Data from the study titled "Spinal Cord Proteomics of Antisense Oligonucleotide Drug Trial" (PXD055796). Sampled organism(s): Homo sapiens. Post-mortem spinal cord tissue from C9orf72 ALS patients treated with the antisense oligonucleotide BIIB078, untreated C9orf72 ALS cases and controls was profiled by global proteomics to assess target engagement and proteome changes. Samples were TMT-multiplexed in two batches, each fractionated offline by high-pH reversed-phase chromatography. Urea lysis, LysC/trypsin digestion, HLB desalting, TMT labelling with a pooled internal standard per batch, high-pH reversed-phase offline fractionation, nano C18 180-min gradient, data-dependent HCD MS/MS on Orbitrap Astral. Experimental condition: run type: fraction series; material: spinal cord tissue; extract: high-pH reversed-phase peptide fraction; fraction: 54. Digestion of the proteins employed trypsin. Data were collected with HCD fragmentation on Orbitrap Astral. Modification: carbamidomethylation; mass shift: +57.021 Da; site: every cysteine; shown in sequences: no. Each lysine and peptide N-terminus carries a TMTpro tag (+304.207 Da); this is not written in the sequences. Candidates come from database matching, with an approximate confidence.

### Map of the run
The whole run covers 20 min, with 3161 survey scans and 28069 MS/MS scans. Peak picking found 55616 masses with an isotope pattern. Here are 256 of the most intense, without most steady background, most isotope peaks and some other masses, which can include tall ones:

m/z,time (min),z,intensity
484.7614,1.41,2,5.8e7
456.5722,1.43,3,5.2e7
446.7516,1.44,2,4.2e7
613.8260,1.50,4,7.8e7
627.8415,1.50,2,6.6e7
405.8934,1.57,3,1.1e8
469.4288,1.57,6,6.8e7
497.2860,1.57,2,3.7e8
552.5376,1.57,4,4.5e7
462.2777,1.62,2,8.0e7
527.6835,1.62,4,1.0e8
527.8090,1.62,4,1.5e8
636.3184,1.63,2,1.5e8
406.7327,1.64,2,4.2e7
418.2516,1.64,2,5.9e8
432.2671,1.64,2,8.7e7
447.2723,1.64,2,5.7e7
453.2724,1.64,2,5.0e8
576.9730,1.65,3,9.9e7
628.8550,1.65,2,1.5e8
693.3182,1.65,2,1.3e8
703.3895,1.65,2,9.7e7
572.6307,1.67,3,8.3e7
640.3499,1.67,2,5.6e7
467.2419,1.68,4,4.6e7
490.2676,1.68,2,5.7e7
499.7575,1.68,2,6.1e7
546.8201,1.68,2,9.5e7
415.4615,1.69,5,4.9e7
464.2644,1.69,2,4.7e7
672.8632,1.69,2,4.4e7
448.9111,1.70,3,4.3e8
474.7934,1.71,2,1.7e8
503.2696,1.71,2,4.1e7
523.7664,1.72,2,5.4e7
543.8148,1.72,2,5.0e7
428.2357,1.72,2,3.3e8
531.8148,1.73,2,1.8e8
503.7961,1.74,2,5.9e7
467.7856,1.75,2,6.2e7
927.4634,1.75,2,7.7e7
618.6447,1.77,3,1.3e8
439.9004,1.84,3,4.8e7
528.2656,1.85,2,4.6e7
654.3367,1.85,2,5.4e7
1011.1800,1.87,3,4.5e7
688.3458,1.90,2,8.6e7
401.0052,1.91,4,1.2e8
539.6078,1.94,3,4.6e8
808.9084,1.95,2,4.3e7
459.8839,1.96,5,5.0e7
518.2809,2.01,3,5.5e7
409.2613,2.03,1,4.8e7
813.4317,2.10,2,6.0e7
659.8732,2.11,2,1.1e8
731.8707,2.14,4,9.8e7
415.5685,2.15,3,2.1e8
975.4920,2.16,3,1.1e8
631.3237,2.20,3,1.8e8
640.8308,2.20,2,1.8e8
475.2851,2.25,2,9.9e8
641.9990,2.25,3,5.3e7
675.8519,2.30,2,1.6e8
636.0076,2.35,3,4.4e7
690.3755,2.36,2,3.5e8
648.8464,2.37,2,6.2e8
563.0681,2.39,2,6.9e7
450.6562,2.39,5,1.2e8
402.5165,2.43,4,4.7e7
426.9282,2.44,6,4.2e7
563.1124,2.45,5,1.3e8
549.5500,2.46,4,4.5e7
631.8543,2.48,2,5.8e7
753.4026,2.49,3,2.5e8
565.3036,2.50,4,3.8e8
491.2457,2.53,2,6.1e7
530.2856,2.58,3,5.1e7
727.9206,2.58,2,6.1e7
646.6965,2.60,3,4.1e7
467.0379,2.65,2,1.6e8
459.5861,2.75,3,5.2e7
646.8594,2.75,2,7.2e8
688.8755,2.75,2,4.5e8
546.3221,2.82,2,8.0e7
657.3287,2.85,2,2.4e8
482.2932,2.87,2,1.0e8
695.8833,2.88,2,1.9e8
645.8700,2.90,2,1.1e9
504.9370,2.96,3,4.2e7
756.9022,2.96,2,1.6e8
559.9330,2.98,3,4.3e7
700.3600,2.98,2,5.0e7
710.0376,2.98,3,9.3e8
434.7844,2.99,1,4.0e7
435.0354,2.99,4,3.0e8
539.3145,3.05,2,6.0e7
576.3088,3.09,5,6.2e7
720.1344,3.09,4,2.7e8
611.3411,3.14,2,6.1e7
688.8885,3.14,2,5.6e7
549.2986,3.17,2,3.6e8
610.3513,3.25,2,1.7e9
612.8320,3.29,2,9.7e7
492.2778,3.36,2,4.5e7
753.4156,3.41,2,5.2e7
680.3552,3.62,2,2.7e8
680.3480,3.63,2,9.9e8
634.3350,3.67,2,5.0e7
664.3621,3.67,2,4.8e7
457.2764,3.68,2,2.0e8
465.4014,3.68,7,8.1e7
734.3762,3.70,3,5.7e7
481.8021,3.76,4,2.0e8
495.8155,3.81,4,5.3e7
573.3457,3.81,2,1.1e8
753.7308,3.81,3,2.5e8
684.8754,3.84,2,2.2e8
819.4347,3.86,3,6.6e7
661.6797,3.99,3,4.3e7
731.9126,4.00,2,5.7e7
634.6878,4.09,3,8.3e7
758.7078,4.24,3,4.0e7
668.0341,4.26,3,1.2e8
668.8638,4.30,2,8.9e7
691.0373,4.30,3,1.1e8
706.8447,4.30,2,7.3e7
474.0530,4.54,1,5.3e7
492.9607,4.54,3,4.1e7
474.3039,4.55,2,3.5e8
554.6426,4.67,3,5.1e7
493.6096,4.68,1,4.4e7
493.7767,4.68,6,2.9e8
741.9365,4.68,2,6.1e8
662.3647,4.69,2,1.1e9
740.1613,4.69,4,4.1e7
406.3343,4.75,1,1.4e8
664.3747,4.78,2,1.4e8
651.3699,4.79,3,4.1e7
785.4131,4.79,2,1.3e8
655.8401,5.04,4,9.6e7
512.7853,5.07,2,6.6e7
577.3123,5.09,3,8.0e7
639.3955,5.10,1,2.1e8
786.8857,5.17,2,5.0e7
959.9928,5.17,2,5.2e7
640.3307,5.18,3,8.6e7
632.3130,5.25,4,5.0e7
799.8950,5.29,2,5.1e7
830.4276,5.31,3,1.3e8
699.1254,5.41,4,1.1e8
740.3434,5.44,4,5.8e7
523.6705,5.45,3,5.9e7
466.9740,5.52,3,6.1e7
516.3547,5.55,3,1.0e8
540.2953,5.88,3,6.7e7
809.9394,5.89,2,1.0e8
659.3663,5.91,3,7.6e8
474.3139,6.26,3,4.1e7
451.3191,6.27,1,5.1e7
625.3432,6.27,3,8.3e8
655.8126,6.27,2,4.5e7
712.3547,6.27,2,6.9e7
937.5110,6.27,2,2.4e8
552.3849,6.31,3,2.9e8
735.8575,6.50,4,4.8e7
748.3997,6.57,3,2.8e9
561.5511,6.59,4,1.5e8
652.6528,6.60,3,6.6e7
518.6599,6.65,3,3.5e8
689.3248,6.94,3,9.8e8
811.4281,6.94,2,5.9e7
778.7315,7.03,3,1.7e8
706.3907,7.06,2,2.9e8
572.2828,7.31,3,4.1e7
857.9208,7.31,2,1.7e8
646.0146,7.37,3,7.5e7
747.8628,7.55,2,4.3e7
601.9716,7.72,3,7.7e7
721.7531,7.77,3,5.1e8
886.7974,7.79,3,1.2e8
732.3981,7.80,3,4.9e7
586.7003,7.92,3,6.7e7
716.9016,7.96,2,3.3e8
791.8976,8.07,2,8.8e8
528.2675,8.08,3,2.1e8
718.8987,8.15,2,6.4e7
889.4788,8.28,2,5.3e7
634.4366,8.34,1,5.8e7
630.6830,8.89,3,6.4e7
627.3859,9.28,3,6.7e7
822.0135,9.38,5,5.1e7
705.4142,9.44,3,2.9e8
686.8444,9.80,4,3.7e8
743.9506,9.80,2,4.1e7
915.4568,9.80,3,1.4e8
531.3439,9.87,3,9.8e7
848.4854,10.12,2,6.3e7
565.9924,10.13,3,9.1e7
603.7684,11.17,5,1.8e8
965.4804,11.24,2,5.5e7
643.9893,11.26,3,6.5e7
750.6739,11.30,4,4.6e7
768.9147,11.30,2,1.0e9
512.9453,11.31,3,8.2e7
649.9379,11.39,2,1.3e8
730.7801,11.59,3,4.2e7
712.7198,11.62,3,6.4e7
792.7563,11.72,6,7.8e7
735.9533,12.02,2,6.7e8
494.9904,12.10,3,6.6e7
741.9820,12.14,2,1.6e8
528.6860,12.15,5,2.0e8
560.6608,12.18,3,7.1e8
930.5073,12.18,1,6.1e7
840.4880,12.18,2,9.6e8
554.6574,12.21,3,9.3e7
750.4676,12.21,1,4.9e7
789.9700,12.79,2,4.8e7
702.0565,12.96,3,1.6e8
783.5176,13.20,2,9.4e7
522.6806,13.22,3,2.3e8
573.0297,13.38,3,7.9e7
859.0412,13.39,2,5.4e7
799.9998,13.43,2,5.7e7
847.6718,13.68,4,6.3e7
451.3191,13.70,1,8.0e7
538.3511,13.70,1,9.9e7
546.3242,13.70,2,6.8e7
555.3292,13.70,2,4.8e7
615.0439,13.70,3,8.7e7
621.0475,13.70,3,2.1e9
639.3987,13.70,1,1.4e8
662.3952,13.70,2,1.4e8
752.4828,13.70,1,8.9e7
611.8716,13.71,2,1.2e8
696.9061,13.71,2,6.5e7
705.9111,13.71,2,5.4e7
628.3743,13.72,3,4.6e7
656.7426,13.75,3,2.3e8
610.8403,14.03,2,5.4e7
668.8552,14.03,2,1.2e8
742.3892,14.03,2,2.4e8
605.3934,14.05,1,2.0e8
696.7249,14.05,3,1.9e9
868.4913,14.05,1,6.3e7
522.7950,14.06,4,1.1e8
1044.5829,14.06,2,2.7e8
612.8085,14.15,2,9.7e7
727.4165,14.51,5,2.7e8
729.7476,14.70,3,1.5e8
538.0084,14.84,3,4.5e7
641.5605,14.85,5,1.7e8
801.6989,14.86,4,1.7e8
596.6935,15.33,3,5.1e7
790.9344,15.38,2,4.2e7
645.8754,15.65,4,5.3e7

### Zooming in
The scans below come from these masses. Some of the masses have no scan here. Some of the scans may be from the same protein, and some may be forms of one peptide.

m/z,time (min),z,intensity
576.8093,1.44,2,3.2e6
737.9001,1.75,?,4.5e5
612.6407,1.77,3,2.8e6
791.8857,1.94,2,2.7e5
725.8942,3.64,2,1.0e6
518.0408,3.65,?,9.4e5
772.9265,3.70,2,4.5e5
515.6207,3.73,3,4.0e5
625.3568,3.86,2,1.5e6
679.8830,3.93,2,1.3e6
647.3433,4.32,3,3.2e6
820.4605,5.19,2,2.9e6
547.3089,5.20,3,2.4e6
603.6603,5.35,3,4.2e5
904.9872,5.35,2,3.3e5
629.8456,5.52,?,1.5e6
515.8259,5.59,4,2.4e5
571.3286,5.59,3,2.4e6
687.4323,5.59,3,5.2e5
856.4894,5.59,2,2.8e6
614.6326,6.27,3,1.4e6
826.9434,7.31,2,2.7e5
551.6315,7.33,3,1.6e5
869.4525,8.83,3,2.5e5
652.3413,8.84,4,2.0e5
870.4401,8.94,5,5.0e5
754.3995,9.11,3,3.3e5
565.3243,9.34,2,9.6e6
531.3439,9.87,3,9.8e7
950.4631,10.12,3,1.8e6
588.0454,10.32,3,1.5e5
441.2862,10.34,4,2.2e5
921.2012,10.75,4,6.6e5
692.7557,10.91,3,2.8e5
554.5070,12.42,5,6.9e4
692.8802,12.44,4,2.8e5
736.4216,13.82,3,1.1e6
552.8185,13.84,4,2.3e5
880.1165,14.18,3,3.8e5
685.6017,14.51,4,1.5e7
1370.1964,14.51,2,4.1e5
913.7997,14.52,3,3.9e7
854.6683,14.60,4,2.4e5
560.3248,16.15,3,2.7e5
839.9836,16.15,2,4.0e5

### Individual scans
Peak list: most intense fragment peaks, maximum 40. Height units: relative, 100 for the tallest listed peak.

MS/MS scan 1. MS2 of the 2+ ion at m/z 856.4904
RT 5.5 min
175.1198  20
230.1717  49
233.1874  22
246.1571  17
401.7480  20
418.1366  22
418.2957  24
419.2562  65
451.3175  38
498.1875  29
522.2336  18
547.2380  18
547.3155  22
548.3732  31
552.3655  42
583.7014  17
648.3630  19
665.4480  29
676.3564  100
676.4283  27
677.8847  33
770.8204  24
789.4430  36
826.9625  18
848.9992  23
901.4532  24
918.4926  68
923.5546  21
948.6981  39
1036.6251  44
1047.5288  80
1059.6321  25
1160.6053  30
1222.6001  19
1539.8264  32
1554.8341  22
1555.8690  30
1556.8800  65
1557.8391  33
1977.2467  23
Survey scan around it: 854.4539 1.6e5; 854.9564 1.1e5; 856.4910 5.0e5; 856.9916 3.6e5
Peptide call: NQEIEELTK
Confidence in the match: near certain, 99%
Other contenders: none found
Source protein: Transforming acidic coiled-coil-containing protein 1 (TACC1, O75410)
Marked peaks:
451.32  y1
552.37  y2
665.45  y3
1036.63  y6
419.26  b1
547.32  b2
676.36  b3
789.44  b4
918.49  b5
1047.53  b6
1160.61  b7
901.45  b5-NH3
648.36  a3

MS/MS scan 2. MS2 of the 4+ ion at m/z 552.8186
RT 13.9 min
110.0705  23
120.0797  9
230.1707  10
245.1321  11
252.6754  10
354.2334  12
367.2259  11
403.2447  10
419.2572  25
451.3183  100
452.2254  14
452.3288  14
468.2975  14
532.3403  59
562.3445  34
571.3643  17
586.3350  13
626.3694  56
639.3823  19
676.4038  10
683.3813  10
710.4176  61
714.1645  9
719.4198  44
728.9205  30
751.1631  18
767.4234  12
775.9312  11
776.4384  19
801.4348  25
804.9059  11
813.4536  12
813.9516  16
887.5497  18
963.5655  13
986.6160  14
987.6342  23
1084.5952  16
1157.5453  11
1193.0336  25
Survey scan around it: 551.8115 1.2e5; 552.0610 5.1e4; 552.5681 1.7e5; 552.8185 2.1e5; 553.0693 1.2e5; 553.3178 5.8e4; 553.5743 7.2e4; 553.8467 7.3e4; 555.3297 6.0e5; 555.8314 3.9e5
Peptide call: NIIELVHQVSMGMK isolated at M+1
Confidence in the match: near certain, 99%
Other contenders: none found
Source protein: Tyrosine-protein kinase SYK (SYK, P43405)
Marked peaks:
451.32  y1
639.38  y3
1084.60  y7
419.26  b1
532.34  b2
887.55  b5
986.62  b6
562.34  b7^2+
626.37  b8^2+
719.42  b10^2+
813.45  b12^2+
710.42  b10-H2O^2+
775.93  b11-H2O^2+
776.44  b11-NH3^2+
452.23  HQVS internal
110.07  imm(H)
813.95  b12^2+ iso1

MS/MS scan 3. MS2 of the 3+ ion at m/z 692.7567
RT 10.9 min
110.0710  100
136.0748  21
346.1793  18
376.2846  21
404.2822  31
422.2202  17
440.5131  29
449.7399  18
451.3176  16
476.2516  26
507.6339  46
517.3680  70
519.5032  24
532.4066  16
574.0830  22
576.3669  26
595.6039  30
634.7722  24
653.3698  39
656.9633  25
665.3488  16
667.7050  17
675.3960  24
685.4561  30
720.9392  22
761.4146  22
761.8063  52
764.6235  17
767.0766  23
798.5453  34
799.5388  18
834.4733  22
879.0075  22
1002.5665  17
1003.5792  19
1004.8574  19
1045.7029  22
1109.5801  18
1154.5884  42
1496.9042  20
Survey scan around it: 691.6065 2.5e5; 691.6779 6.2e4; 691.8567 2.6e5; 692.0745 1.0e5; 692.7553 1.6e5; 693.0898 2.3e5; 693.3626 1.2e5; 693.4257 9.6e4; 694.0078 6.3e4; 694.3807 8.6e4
Peptide call: VLPALVIPAHYM(+15.99)K
Confidence in the match: near certain, 99%
Other contenders: none found
Source protein: Protein FAM171A1 (FAM171A1, Q5VUB5)
Marked peaks:
451.32  y1
761.41  y3
449.74  y4^2+
404.28  b1
517.37  b2
685.46  b4
798.55  b5
834.47  y4-CH4SO
1002.57  y6-CH4SO
376.28  a1
110.07  imm(H)
136.07  imm(Y)

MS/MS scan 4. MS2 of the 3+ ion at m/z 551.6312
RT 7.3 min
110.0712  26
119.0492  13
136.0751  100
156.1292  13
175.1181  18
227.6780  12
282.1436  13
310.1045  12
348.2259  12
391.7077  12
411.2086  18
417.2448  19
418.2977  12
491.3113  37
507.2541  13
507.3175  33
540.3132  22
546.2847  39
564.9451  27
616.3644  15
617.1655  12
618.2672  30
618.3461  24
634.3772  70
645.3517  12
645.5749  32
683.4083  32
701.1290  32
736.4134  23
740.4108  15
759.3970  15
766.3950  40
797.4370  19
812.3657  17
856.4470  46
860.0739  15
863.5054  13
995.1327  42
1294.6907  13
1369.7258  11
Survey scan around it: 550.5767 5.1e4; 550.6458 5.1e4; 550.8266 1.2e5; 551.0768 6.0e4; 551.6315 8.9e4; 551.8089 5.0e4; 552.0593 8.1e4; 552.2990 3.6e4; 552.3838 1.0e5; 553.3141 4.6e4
Peptide call: LSEYPNVEELR
Confidence in the match: near certain, 99%
Other contenders: none found
Source protein: Rho guanine nucleotide exchange factor 12 (ARHGEF12, Q9NZN5)
Marked peaks:
175.12  y1
417.24  y3
546.28  y4
645.35  y5
759.40  y6
856.45  y7
418.30  b1
634.38  b3
797.44  b4
616.36  b3-H2O
136.08  imm(Y)

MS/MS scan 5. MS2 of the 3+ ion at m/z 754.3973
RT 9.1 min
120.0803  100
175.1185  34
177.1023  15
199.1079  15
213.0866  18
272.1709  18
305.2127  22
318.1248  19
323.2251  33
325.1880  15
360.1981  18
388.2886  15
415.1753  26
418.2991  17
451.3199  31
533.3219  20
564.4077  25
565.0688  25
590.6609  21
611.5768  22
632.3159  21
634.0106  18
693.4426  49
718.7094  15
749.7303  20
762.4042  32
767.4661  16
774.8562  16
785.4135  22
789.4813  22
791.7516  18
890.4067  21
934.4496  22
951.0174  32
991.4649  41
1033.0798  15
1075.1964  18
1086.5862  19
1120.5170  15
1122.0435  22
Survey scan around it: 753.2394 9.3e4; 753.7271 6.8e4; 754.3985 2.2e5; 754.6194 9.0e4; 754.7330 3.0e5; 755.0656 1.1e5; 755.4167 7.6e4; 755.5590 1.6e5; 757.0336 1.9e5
Peptide call: IDNDGDGFVTTEELK
Confidence in the match: near certain, 99%
Other contenders: none found
Source protein: Reticulocalbin-1 (RCN1, Q15293)
Marked peaks:
451.32  y1
564.41  y2
693.44  y3
418.30  b1
533.32  b2
762.40  b4
934.45  b6
991.46  b7
1120.52  b8-H2O
120.08  imm(F)
305.21  whole tag

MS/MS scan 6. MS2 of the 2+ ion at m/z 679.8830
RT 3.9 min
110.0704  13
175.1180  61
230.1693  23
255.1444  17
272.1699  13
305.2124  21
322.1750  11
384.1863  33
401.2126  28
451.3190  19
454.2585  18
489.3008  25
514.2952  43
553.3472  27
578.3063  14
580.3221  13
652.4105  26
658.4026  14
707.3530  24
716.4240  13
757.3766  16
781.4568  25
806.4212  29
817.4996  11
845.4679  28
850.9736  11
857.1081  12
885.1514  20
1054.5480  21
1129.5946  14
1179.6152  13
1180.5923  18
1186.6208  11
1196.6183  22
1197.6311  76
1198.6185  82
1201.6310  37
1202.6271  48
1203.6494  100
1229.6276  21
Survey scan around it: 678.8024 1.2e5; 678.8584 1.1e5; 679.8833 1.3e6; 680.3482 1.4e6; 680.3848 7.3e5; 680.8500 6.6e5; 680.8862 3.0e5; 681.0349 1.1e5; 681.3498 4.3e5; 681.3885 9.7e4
Peptide call: ASDEVPLAPR
Confidence in the match: near certain, 99%
Other contenders: none found
Source protein: Adenosine 3'-phospho 5'-phosphosulfate transporter 1 (SLC35B2, Q8TB61)
Marked peaks:
175.12  y1
272.17  y2
553.35  y5
652.41  y6
781.46  y7
578.31  b3
707.35  b4
806.42  b5
255.14  y2-NH3
305.21  whole tag

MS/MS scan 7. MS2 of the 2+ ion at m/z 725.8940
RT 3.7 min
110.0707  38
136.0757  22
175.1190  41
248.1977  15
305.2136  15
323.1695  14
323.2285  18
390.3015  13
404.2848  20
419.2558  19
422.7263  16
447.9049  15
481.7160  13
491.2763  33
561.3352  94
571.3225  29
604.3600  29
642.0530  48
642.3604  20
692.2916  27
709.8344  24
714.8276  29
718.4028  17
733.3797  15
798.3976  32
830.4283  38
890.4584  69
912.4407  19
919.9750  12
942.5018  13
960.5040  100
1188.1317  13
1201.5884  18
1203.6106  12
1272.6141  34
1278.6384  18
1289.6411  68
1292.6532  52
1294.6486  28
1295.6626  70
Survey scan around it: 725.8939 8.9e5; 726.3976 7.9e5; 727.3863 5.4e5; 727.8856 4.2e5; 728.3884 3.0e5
Peptide call: ADLNGDLTATR
Confidence in the match: near certain, 98%
Other contenders: none found
Source protein: Reticulocalbin-1 (RCN1, Q15293)
Marked peaks:
175.12  y1
561.34  y5
733.38  y7
960.50  y9
491.28  b2
604.36  b3
718.40  b4
890.46  b6
942.50  y9-H2O
305.21  whole tag

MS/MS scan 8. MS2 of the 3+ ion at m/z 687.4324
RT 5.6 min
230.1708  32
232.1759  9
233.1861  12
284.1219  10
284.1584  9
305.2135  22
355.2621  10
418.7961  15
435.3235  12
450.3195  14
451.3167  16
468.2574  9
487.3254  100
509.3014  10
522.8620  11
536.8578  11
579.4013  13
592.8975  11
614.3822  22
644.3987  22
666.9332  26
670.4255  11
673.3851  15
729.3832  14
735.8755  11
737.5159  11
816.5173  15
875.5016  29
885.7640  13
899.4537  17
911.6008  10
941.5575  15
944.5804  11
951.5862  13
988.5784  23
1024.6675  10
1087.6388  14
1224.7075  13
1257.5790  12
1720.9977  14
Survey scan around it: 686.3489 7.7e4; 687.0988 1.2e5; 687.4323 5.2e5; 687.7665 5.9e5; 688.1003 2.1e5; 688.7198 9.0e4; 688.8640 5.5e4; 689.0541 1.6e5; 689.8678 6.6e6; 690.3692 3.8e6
Peptide call: KVHVIFNYK
Confidence in the match: near certain, 99%
Other contenders: none found
Source protein: Calreticulin (CALR, P27797)
Marked peaks:
451.32  y1
614.38  y2
875.50  y4
988.58  y5
1087.64  y6
1224.71  y7
737.52  b1
418.80  b2^2+
487.33  b3^2+
536.86  b4^2+
666.93  b6^2+
305.21  whole tag

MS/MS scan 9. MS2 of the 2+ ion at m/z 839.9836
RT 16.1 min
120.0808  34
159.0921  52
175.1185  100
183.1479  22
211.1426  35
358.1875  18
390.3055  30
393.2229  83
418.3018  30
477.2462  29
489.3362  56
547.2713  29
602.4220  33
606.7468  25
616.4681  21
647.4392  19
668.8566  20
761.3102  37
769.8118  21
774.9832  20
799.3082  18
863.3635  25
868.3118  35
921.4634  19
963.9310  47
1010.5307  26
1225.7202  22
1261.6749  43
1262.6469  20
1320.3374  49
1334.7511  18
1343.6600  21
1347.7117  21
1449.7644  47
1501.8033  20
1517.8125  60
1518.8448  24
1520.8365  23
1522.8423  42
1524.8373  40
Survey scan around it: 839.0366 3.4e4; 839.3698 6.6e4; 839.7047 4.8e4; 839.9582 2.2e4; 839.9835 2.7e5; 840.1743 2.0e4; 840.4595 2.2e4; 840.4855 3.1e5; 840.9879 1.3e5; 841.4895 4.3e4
Peptide call: LALIQAWADAFR
Confidence in the match: toss-up, 50%
Other contenders: none found
Source protein: TOM1-like protein 2 (TOM1L2, Q6ZVM7), if the peptide is right
Marked peaks:
175.12  y1
393.22  y3
1261.67  y11
418.30  b1
489.34  b2
602.42  b3
390.31  a1
120.08  imm(F)
159.09  imm(W)

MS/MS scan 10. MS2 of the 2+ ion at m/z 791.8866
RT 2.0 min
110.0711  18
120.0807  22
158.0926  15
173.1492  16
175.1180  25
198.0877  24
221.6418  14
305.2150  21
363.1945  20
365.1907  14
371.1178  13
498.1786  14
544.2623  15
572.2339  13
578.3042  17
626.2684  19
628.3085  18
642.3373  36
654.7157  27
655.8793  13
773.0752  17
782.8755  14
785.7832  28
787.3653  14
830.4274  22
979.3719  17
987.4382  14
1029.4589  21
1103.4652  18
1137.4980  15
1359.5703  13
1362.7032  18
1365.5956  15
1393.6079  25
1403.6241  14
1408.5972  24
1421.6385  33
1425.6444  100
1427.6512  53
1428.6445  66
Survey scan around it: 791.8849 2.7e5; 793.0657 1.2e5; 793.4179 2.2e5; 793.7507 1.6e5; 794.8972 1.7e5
Peptide call: SYSTSQEFSSR
Confidence in the match: toss-up, 55%
Other contenders: none found
Source protein: Protein FAM171A1 (FAM171A1, Q5VUB5), if the peptide is right
Marked peaks:
175.12  y1
642.34  b3
830.43  b5
158.09  y1-NH3
782.88  prec-H2O^2+
120.08  imm(F)
305.22  whole tag

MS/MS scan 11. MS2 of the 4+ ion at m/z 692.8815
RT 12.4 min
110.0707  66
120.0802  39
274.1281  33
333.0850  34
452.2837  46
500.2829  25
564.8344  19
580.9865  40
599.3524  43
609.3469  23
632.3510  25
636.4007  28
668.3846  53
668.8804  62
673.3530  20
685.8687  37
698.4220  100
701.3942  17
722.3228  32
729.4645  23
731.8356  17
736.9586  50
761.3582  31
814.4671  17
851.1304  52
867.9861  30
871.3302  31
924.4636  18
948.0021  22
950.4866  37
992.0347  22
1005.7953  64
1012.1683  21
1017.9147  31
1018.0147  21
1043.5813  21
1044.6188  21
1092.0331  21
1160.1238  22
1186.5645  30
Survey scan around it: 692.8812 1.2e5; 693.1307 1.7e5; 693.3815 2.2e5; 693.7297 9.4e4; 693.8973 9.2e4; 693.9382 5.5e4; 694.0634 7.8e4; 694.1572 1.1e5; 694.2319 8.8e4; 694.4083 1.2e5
Peptide call: FFVLCGDLIHAM(+15.99)PGKPWR
Confidence in the match: very likely, 90%
Other contenders: none found
Source protein: Serine/threonine-protein phosphatase CPPED1 (CPPED1, Q9BRF8)
Marked peaks:
1044.62  y6
580.99  y12^3+
452.28  b1
599.35  b2
698.42  b3
333.09  CGD internal
110.07  imm(H)
120.08  imm(F)

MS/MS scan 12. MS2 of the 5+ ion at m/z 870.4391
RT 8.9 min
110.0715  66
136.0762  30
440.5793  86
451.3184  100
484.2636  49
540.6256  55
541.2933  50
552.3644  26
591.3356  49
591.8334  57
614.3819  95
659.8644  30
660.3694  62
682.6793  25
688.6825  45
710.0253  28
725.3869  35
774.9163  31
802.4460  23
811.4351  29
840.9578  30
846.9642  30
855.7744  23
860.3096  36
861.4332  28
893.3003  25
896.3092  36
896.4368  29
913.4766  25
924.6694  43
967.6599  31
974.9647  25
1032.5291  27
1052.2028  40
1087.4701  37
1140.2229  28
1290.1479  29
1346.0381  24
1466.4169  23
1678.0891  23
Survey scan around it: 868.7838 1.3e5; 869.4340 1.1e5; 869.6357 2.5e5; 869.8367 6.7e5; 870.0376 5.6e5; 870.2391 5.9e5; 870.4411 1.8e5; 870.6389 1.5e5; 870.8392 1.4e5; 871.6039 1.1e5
Peptide call: none found

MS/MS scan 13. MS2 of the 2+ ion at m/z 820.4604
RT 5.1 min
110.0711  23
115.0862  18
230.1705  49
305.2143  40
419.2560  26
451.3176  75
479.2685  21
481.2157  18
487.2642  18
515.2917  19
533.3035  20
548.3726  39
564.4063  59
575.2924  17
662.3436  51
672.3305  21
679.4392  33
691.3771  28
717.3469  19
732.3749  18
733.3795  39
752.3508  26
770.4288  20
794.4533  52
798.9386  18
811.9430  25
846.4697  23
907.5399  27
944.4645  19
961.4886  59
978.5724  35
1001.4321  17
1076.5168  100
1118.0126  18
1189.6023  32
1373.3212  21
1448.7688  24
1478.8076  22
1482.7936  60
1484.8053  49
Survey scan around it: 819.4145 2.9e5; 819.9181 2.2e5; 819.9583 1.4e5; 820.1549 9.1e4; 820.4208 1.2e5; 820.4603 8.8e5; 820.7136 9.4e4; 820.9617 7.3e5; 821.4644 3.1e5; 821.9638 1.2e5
Peptide call: NNEALDDLK
Confidence in the match: near certain, 99%
Other contenders: none found
Source protein: Endoplasmic reticulum junction formation protein lunapark (LNPK, Q9C0E8)
Marked peaks:
451.32  y1
564.41  y2
679.44  y3
794.45  y4
907.54  y5
978.57  y6
419.26  b1
533.30  b2
662.34  b3
733.38  b4
846.47  b5
961.49  b6
1076.52  b7
1189.60  b8
515.29  b2-H2O
944.46  b6-NH3
811.94  prec-NH3^2+
305.21  whole tag

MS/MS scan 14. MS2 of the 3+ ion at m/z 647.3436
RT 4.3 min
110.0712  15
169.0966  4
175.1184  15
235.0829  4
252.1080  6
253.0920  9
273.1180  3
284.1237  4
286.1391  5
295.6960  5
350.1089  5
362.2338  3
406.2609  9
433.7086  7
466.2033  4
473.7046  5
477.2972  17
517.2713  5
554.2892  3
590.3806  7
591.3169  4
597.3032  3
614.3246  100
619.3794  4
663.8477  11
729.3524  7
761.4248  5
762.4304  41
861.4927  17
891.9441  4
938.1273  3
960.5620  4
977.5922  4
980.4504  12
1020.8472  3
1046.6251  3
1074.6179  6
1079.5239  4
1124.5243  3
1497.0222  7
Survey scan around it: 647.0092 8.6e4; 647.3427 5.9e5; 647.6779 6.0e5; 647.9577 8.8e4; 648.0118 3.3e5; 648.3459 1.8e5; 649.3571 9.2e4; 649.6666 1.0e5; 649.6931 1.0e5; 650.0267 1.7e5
Peptide call: TAIGDVVNHDPAVGDR
Confidence in the match: near certain, 99%
Other contenders: none found
Source protein: Glycogen phosphorylase, muscle form (PYGM, P11217)
Marked peaks:
175.12  y1
517.27  y5
614.32  y6
729.35  y7
433.71  y8^2+
980.45  y9
1079.52  y10
406.26  b1
477.30  b2
590.38  b3
762.43  b5
861.49  b6
960.56  b7
1074.62  b8
663.85  b10^2+
273.12  y2-NH3
597.30  y6-NH3
169.10  PA internal
252.11  NH internal
253.09  HD internal
284.12  DPA internal
286.14  IGD internal
466.20  VNHD internal
110.07  imm(H)

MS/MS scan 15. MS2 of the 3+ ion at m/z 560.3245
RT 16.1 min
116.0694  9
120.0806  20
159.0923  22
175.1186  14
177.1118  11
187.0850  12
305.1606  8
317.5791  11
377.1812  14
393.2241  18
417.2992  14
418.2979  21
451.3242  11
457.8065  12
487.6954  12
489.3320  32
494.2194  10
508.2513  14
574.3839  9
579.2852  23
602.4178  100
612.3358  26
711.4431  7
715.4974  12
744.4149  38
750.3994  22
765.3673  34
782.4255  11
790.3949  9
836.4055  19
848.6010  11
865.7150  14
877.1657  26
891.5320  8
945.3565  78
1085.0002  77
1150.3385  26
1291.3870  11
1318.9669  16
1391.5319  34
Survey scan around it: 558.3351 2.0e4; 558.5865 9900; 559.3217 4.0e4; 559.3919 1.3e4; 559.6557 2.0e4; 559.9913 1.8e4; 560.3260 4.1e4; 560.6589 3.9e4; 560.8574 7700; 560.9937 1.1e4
Peptide call: LALIQAWADAFR
Confidence in the match: near certain, 99%
Other contenders: none found
Source protein: TOM1-like protein 2 (TOM1L2, Q6ZVM7)
Marked peaks:
175.12  y1
393.22  y3
508.25  y4
579.29  y5
765.37  y6
836.41  y7
418.30  b1
489.33  b2
602.42  b3
715.50  b4
305.16  y2-NH3
120.08  imm(F)
159.09  imm(W)

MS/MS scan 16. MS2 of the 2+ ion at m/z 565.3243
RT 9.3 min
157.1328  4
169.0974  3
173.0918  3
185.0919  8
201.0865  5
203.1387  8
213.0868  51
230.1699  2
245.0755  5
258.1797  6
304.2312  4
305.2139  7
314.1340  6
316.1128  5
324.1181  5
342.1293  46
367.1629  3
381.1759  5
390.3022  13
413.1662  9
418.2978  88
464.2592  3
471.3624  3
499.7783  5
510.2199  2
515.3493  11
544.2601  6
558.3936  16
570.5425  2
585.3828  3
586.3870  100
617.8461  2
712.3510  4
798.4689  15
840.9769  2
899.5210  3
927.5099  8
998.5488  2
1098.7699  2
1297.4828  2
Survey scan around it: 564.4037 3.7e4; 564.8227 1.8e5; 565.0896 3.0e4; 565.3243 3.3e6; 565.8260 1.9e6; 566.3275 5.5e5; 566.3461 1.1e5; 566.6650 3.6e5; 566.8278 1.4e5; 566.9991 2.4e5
Peptide call: LPAPDEAI
Confidence in the match: near certain, 99%
Other contenders: none found
Source protein: Glycogen phosphorylase, muscle form (PYGM, P11217)
Marked peaks:
203.14  y2
544.26  y5
712.35  y7
418.30  b1
515.35  b2
586.39  b3
798.47  b5
927.51  b6
998.55  b7
390.30  a1
558.39  a3
169.10  PA internal
173.09  EA-CO internal
185.09  PD-CO internal
201.09  EA internal
213.09  PD internal
245.08  DE internal
316.11  DEA internal
324.12  PDE-H2O internal
342.13  PDE internal
381.18  PAPD internal
413.17  APDE internal
510.22  PAPDE internal
305.21  whole tag

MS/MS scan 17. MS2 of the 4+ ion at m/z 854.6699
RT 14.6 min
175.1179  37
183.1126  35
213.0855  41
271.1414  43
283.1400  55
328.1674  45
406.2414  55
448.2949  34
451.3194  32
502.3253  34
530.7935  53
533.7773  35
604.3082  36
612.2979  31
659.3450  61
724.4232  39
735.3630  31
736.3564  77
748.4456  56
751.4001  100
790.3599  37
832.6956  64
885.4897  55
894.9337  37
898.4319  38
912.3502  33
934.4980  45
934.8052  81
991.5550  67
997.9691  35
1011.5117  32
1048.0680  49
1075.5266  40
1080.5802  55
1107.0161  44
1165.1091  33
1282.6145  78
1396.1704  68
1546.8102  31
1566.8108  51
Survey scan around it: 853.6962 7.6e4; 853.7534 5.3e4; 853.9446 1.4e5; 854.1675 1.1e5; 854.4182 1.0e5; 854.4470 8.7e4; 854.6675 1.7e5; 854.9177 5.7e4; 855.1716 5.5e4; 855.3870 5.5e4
Peptide call: VMSEM(+15.99)LTEMVPGQEDSSDLELLQELNR isolated at M+2
Confidence in the match: toss-up, 55%
Other contenders: none found
Source protein: TOM1-like protein 2 (TOM1L2, Q6ZVM7), if the peptide is right
Marked peaks:
175.12  y1
659.35  y5
894.93  y15^2+
751.40  b4
898.43  b5
1011.51  b6

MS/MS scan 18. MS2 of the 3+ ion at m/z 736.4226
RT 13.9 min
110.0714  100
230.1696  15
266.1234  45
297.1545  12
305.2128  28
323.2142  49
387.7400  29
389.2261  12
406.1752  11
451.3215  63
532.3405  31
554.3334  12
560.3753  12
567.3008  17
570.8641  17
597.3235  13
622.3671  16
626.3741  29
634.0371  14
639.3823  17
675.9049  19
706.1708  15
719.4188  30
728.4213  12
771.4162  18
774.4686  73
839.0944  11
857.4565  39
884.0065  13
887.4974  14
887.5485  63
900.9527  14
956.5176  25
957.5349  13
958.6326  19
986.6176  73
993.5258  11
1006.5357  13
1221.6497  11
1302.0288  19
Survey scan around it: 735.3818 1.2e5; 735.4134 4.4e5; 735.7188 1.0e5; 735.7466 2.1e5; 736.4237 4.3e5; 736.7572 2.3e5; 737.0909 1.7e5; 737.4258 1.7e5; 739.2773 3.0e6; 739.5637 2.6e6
Peptide call: NIIELVHQVSMGMK
Confidence in the match: near certain, 99%
Other contenders: none found
Source protein: Tyrosine-protein kinase SYK (SYK, P43405)
Marked peaks:
451.32  y1
639.38  y3
857.46  y5
956.52  y6
1221.65  y8
532.34  b2
774.47  b4
887.55  b5
986.62  b6
626.37  b8^2+
675.90  b9^2+
719.42  b10^2+
622.37  y3-NH3
266.12  HQ internal
110.07  imm(H)
305.21  whole tag

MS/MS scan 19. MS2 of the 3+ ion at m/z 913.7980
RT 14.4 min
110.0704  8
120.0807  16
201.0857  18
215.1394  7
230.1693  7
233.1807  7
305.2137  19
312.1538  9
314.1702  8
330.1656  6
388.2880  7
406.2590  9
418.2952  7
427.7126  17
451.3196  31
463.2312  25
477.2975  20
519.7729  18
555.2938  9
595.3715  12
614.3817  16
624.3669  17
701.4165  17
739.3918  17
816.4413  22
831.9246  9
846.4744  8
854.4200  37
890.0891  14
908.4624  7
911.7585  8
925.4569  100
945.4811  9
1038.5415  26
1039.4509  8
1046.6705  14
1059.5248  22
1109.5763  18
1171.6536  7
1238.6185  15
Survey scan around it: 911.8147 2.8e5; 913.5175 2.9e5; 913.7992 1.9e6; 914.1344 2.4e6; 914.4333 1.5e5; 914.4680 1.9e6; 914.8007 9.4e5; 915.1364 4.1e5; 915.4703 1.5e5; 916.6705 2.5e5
Peptide call: TAFDDAIAELDTLNEDSYK
Confidence in the match: near certain, 99%
Other contenders: none found
Source protein: 14-3-3 protein gamma (YWHAG, P61981)
Marked peaks:
451.32  y1
614.38  y2
701.42  y3
816.44  y4
945.48  y5
1059.52  y6
406.26  b1
477.30  b2
624.37  b3
739.39  b4
854.42  b5
925.46  b6
1038.54  b7
1109.58  b8
1238.62  b9
201.09  AE internal
215.14  TL internal
312.15  LDT-H2O internal
314.17  IAE internal
330.17  LDT internal
120.08  imm(F)
305.21  whole tag

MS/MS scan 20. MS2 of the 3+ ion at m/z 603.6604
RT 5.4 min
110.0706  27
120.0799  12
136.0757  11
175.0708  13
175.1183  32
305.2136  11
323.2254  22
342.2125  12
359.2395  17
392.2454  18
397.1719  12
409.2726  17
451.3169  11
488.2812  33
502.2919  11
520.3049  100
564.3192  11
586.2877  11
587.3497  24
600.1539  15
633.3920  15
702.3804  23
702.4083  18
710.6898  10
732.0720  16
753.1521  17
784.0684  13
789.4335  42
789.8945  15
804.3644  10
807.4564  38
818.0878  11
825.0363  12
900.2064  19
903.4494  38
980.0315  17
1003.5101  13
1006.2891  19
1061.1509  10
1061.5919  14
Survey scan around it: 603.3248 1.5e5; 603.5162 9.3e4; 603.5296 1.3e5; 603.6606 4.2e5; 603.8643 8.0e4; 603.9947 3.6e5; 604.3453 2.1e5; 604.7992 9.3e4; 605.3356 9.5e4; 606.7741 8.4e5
Peptide call: SQISSVNSDVEALR
Confidence in the match: near certain, 99%
Other contenders: none found
Source protein: Myosin phosphatase Rho-interacting protein (MPRIP, Q6WCQ1)
Marked peaks:
175.12  y1
359.24  y3
488.28  y4
587.35  y5
702.38  y6
903.45  y8
392.25  b1
520.30  b2
633.39  b3
807.46  b5
342.21  y3-NH3
502.29  b2-H2O
702.41  b4-H2O
789.43  b5-H2O
175.07  SS internal
305.21  whole tag

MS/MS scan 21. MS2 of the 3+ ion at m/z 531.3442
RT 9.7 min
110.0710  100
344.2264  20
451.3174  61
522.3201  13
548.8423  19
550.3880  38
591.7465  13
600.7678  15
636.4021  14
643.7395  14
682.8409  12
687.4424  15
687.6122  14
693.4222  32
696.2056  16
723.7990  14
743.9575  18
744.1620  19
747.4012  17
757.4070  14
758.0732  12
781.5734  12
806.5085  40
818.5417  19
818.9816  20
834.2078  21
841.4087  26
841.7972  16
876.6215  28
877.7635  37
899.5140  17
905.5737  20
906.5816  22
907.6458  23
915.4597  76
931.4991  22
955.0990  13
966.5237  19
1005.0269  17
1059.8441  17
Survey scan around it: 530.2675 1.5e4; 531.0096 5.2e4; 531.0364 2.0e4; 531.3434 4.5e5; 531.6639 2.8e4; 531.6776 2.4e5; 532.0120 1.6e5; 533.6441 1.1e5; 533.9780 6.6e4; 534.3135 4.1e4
Peptide call: LFAGLVHVK
Confidence in the match: near certain, 99%
Other contenders: none found
Source protein: Lambda-crystallin homolog (CRYL1, Q9Y2S2)
Marked peaks:
451.32  y1
550.39  y2
687.44  y3
344.23  y3^2+
636.40  b3
693.42  b4
806.51  b5
905.57  b6
110.07  imm(H)
906.58  b6 iso1

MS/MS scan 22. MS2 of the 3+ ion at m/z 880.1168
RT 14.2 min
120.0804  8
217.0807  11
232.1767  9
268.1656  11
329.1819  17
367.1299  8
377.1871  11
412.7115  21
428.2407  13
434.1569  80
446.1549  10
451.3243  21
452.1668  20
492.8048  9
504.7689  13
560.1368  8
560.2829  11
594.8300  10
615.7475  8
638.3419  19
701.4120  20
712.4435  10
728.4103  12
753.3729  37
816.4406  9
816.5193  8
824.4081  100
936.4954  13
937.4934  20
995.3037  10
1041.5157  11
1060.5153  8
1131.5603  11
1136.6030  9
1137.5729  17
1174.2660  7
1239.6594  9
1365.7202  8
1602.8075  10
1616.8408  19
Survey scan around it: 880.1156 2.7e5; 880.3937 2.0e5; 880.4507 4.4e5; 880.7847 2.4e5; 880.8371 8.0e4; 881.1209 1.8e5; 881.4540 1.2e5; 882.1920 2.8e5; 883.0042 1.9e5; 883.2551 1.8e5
Relative to scan 19, the neutral mass is about 101.04 Da lighter. Shared peaks include scan 19's y3 and y4. Shifted by that mass: that scan's b4 to 638.34 (b3 here), b5 to 753.37 (b4 here), b6 to 824.41 (b5 here), b7 to 937.49 (b6 here), b9 to 1137.57 (b8 here).
Peptide call: AFDDAIAELDTLNEDSYK
Confidence in the match: very likely, 90%
Other contenders: none found
Source protein: 14-3-3 protein gamma (YWHAG, P61981) (or a close relative)
Marked peaks:
701.41  y3
816.44  y4
638.34  b3
753.37  b4
824.41  b5
937.49  b6
1137.57  b8
1041.52  y6-H2O
329.18  TLN internal
120.08  imm(F)

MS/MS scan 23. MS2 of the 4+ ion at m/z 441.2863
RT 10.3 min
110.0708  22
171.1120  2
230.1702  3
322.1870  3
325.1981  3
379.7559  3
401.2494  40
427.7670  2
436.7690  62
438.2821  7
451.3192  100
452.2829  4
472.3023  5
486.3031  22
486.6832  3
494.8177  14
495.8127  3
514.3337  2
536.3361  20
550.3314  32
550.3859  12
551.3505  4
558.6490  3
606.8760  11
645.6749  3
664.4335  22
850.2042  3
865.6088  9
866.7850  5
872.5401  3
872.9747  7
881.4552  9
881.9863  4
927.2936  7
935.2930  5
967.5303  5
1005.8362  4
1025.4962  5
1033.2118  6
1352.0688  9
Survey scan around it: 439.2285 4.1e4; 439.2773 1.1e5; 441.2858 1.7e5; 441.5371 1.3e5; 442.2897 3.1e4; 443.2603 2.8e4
Peptide call: FVLHAVQLVK
Confidence in the match: near certain, 99%
Other contenders: none found
Source protein: Tripeptidyl-peptidase 2 (TPP2, P29144)
Marked peaks:
451.32  y1
550.39  y2
452.28  b1
551.35  b2
664.43  b3
401.25  b4^2+
436.77  b5^2+
486.30  b6^2+
550.33  b7^2+
606.88  b8^2+
427.77  b5-H2O^2+
171.11  AV internal
322.19  LHA internal
110.07  imm(H)

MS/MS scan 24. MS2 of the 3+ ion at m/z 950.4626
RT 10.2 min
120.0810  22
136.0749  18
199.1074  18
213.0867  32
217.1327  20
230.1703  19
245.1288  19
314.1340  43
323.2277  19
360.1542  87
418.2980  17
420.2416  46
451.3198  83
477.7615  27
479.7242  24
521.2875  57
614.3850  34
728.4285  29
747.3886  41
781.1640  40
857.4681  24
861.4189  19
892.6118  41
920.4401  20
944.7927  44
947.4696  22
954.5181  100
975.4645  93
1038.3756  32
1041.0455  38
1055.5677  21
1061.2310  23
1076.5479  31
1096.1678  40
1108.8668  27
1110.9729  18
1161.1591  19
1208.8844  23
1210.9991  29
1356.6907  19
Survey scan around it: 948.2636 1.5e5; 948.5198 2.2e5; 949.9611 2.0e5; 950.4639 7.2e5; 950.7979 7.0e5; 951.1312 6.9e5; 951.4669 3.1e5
Peptide call: DTPENNPDTPFDFTPENYK
Confidence in the match: near certain, 99%
Other contenders: none found
Source protein: NADH dehydrogenase [ubiquinone] flavoprotein 2, mitochondrial (NDUFV2, P19404)
Marked peaks:
451.32  y1
614.39  y2
728.43  y3
857.47  y4
954.52  y5
477.76  y5^2+
1055.57  y6
420.24  b1
521.29  b2
747.39  b4
861.42  b5
975.46  b6
947.47  a6
944.79  prec-NH3^3+
199.11  TP internal
213.09  PD internal
217.13  PF-CO internal
245.13  PF internal
314.13  PDT internal
360.15  PFD internal
120.08  imm(F)
136.07  imm(Y)

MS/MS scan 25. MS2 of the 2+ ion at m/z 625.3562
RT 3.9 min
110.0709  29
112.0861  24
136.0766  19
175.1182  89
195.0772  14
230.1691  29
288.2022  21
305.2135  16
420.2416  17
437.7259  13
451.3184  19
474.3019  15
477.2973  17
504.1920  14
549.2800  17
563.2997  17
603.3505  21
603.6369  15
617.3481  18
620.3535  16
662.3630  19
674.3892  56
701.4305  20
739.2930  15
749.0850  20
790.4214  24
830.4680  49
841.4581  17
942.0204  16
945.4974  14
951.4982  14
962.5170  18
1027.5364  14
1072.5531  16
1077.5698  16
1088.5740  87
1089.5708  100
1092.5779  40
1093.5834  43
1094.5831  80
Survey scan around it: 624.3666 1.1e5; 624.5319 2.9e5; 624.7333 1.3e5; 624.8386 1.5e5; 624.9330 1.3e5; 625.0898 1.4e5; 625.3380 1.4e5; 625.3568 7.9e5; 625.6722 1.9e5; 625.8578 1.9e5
Peptide call: DELQTALR
Confidence in the match: near certain, 99%
Other contenders: none found
Source protein: Myosin phosphatase Rho-interacting protein (MPRIP, Q6WCQ1)
Marked peaks:
175.12  y1
288.20  y2
701.43  y6
830.47  y7
420.24  b1
549.28  b2
662.36  b3
790.42  b4
962.52  b6
945.50  b6-NH3
112.09  imm(R-NH3)
305.21  whole tag

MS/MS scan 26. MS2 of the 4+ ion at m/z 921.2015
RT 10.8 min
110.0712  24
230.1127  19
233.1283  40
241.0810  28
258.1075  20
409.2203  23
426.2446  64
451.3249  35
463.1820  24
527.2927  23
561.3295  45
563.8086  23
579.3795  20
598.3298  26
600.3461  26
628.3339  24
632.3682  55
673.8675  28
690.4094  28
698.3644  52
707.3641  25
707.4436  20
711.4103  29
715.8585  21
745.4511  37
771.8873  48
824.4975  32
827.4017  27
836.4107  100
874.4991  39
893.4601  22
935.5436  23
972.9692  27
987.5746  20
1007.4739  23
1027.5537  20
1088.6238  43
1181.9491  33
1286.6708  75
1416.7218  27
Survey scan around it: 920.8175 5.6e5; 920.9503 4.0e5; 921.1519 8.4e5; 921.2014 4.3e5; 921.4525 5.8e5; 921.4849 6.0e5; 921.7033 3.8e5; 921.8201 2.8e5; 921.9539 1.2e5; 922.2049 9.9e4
Peptide call: ASHLGNELEGTEELCCVAELDNPMQQK isolated at M+1
Confidence in the match: very likely, 90%
Other contenders: none found
Source protein: Phospholipid transfer protein C2CD2L (C2CD2L, O14523)
Marked peaks:
451.32  y1
579.38  y2
707.44  y3
935.54  y5
600.35  b3
563.81  b8^2+
628.33  b9^2+
707.36  b11^2+
771.89  b12^2+
836.41  b13^2+
972.97  b15^2+
690.41  y3-NH3
698.36  b11-H2O^2+
827.40  b13-H2O^2+
110.07  imm(H)

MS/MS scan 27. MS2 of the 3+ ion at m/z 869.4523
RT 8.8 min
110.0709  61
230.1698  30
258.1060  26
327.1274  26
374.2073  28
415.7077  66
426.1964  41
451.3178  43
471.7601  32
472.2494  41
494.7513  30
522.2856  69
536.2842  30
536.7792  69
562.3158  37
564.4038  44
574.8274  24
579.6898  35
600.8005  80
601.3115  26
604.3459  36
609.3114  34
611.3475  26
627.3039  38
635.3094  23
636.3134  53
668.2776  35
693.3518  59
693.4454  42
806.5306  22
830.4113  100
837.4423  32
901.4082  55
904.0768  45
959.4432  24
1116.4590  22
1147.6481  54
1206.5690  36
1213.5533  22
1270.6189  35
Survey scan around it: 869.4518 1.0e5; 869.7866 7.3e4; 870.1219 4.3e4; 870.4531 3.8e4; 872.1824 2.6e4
Peptide call: EGAMHIQECVPEDLELK
Confidence in the match: near certain, 99%
Other contenders: none found
Source protein: Lambda-crystallin homolog (CRYL1, Q9Y2S2)
Marked peaks:
451.32  y1
564.40  y2
693.45  y3
806.53  y4
1147.65  y7
562.32  b3
693.35  b4
830.41  b5
415.71  b5^2+
472.25  b6^2+
536.28  b7^2+
600.80  b8^2+
258.11  QE internal
110.07  imm(H)

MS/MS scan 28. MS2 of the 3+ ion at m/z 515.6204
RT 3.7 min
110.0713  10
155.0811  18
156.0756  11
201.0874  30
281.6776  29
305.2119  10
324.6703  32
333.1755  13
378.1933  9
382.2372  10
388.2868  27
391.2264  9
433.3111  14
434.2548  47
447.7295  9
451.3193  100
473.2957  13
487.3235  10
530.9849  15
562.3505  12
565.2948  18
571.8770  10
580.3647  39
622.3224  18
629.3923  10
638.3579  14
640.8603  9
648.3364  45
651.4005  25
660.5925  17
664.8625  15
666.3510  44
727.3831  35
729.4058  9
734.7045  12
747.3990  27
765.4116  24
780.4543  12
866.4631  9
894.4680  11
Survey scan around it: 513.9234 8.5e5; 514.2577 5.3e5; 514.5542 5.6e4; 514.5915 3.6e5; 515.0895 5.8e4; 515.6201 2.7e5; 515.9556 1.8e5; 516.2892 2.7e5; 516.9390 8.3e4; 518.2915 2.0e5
Peptide call: EMTVEAEK
Confidence in the match: near certain, 99%
Other contenders: none found
Source protein: Ankyrin repeat and IBR domain-containing protein 1 (ANKIB1, Q9P2G1)
Marked peaks:
451.32  y1
580.36  y2
651.40  y3
780.45  y4
434.25  b1
565.29  b2
666.35  b3
765.41  b4
894.47  b5
433.31  y1-H2O
562.35  y2-H2O
281.68  y2-H2O^2+
648.34  b3-H2O
747.40  b4-H2O
638.36  a3
866.46  a5
201.09  EA internal

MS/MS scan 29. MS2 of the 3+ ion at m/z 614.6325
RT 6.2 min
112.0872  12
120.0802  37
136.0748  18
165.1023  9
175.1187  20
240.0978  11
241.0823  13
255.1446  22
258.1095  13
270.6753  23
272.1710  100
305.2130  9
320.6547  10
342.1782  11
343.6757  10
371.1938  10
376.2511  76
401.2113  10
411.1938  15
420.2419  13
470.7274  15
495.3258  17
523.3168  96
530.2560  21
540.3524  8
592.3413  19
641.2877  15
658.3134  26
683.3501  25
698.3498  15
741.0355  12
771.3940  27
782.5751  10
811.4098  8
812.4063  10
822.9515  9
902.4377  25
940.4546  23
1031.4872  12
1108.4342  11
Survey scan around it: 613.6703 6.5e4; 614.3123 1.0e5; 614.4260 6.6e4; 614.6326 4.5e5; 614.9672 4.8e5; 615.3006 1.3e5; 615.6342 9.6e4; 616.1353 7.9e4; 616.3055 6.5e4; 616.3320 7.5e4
Peptide call: AFCQEMLQEEPR
Confidence in the match: near certain, 99%
Other contenders: none found
Source protein: Retinol dehydrogenase 14 (RDH14, Q9HBH5)
Marked peaks:
175.12  y1
272.17  y2
401.21  y3
530.26  y4
658.31  y5
771.39  y6
902.44  y7
1031.49  y8
376.25  b1
523.32  b2
683.35  b3
811.41  b4
940.45  b5
255.14  y2-NH3
641.29  y5-NH3
320.65  y5-H2O^2+
495.33  a2
240.10  QE-H2O internal
258.11  QE internal
371.19  LQE internal
112.09  imm(R-NH3)
120.08  imm(F)
305.21  whole tag

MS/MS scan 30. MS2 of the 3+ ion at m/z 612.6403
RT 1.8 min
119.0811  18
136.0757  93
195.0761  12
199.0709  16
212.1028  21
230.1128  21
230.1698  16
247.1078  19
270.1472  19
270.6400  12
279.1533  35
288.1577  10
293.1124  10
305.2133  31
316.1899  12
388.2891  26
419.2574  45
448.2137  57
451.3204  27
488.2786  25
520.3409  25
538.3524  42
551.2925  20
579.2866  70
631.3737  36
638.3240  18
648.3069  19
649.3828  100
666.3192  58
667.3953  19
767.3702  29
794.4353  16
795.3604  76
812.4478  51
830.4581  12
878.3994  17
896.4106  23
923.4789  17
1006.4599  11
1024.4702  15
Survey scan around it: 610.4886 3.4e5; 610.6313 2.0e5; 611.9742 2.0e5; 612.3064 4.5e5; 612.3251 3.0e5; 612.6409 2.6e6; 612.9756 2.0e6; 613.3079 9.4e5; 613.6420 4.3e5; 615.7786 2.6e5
Peptide call: no reliable match

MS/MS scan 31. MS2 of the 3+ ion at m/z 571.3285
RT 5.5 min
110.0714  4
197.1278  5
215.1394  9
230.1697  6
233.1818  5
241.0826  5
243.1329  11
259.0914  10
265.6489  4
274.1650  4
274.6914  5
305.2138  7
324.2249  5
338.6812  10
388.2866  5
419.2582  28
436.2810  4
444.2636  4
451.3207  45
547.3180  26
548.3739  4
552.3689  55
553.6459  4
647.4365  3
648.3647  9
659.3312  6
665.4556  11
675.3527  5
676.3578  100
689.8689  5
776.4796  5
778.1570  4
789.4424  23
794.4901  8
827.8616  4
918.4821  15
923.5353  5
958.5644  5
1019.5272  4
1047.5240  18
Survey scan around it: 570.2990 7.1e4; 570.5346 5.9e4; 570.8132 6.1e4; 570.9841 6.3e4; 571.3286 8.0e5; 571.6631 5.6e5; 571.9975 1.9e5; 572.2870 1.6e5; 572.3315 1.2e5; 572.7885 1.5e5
The same neutral mass as scan 1, at another charge and at about the same time. Shared peaks include scan 1's b2, b3, b4, b5, b6, y1, y2 and y3.
Peptide call: NQEIEELTK
Confidence in the match: near certain, 99%
Other contenders: none found
Source protein: Transforming acidic coiled-coil-containing protein 1 (TACC1, O75410)
Marked peaks:
451.32  y1
552.37  y2
665.46  y3
794.49  y4
923.54  y5
419.26  b1
547.32  b2
676.36  b3
789.44  b4
918.48  b5
1047.52  b6
647.44  y3-H2O
324.22  y3-H2O^2+
776.48  y4-H2O
659.33  b3-NH3
648.36  a3
1019.53  a6
197.13  LT-H2O internal
215.14  LT internal
241.08  EE-H2O internal
243.13  EI internal
259.09  EE internal
305.21  whole tag

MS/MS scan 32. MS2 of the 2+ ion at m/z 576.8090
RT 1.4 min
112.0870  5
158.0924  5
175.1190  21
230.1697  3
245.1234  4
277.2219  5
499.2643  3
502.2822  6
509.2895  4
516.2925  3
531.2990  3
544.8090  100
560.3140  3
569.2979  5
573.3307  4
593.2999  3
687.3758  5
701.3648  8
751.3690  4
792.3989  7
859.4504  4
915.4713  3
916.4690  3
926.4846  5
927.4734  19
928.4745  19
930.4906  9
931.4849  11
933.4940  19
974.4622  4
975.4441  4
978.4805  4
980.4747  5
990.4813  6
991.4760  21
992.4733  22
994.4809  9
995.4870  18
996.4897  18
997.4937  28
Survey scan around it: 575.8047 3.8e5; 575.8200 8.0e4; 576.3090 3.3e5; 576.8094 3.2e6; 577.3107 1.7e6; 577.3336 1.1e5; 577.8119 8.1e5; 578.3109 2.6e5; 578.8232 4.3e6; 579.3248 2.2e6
Peptide call: CQAQVSR
Confidence in the match: very likely, 90%
Other contenders: none found
Source protein: 6-pyruvoyl tetrahydrobiopterin synthase (PTS, Q03393)
Marked peaks:
175.12  y1
560.31  y5
593.30  b2
792.40  b4
158.09  y1-NH3
245.12  y2-NH3
112.09  imm(R-NH3)

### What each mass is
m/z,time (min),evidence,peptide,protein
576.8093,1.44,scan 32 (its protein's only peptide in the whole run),CQAQVSR,PTS (rests on one peptide)
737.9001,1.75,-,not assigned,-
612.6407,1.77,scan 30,not assigned,-
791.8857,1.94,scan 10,SYSTSQEFSSR (uncertain),"FAM171A1, if the peptide is right"
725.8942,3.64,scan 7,ADLNGDLTATR,RCN1
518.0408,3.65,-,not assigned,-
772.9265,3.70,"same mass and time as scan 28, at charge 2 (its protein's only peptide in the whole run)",EMTVEAEK,ANKIB1 (rests on one peptide)
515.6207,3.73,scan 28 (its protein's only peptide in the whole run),EMTVEAEK,ANKIB1 (rests on one peptide)
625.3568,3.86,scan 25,DELQTALR,MPRIP
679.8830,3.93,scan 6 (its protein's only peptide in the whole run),ASDEVPLAPR,SLC35B2 (rests on one peptide)
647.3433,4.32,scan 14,TAIGDVVNHDPAVGDR,PYGM
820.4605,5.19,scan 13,NNEALDDLK,LNPK
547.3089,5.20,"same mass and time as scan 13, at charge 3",NNEALDDLK,LNPK
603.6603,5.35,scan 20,SQISSVNSDVEALR,MPRIP
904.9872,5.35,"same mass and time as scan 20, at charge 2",SQISSVNSDVEALR,MPRIP
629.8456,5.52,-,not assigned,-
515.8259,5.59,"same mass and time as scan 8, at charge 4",KVHVIFNYK,CALR
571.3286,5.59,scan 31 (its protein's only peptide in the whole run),NQEIEELTK,TACC1 (rests on one peptide)
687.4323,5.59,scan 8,KVHVIFNYK,CALR
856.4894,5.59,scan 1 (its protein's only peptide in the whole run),NQEIEELTK,TACC1 (rests on one peptide)
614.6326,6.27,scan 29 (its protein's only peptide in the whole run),AFCQEMLQEEPR,RDH14 (rests on one peptide)
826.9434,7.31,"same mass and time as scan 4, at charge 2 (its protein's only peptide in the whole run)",LSEYPNVEELR,ARHGEF12 (rests on one peptide)
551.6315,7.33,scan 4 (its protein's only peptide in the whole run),LSEYPNVEELR,ARHGEF12 (rests on one peptide)
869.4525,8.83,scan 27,EGAMHIQECVPEDLELK,CRYL1
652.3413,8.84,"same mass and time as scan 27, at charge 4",EGAMHIQECVPEDLELK,CRYL1
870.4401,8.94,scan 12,not assigned,-
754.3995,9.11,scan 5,IDNDGDGFVTTEELK,RCN1
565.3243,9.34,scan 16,LPAPDEAI,PYGM
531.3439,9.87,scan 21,LFAGLVHVK,CRYL1
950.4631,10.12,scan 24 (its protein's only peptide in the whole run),DTPENNPDTPFDFTPENYK,NDUFV2 (rests on one peptide)
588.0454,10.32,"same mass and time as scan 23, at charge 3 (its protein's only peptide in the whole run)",FVLHAVQLVK,TPP2 (rests on one peptide)
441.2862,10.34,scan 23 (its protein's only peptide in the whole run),FVLHAVQLVK,TPP2 (rests on one peptide)
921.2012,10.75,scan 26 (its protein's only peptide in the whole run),ASHLGNELEGTEELCCVAELDNPMQQK isolated at M+1,C2CD2L (rests on one peptide)
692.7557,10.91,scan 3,VLPALVIPAHYM(+15.99)K,FAM171A1
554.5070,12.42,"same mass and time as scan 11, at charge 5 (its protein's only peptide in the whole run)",FFVLCGDLIHAM(+15.99)PGKPWR,CPPED1 (rests on one peptide)
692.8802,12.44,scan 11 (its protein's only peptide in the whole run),FFVLCGDLIHAM(+15.99)PGKPWR,CPPED1 (rests on one peptide)
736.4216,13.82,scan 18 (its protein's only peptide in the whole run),NIIELVHQVSMGMK,SYK (rests on one peptide)
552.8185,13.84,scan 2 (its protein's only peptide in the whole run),NIIELVHQVSMGMK isolated at M+1,SYK (rests on one peptide)
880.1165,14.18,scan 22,AFDDAIAELDTLNEDSYK,YWHAG (or a close relative)
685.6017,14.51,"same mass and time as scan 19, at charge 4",TAFDDAIAELDTLNEDSYK,YWHAG
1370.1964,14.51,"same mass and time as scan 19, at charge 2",TAFDDAIAELDTLNEDSYK,YWHAG
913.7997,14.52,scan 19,TAFDDAIAELDTLNEDSYK,YWHAG
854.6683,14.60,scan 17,VMSEM(+15.99)LTEMVPGQEDSSDLELLQELNR isolated at M+2 (uncertain),"TOM1L2, if the peptide is right"
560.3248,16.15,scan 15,LALIQAWADAFR,TOM1L2
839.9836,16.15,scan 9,LALIQAWADAFR (uncertain),"TOM1L2, if the peptide is right"

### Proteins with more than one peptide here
- Scans 5 and 7: 2 peptides of Reticulocalbin-1 (RCN1, Q15293). These scans cover residues 91-105 and 178-188 of its 331 residues.
- Scans 14 and 16: 2 peptides of Glycogen phosphorylase, muscle form (PYGM, P11217). These scans cover residues 625-640 and 835-842 of its 842 residues.
- Scans 19 and 22: 2 peptides of 14-3-3 protein gamma (YWHAG, P61981). These scans cover residues 199-217 of its 247 residues. 1 of the peptides could also come from a close relative.
- Scans 20 and 25: 2 peptides of Myosin phosphatase Rho-interacting protein (MPRIP, Q6WCQ1). These scans cover residues 793-806 and 925-932 of its 1025 residues.
- Scans 21 and 27: 2 peptides of Lambda-crystallin homolog (CRYL1, Q9Y2S2). These scans cover residues 86-102 and 131-139 of its 319 residues.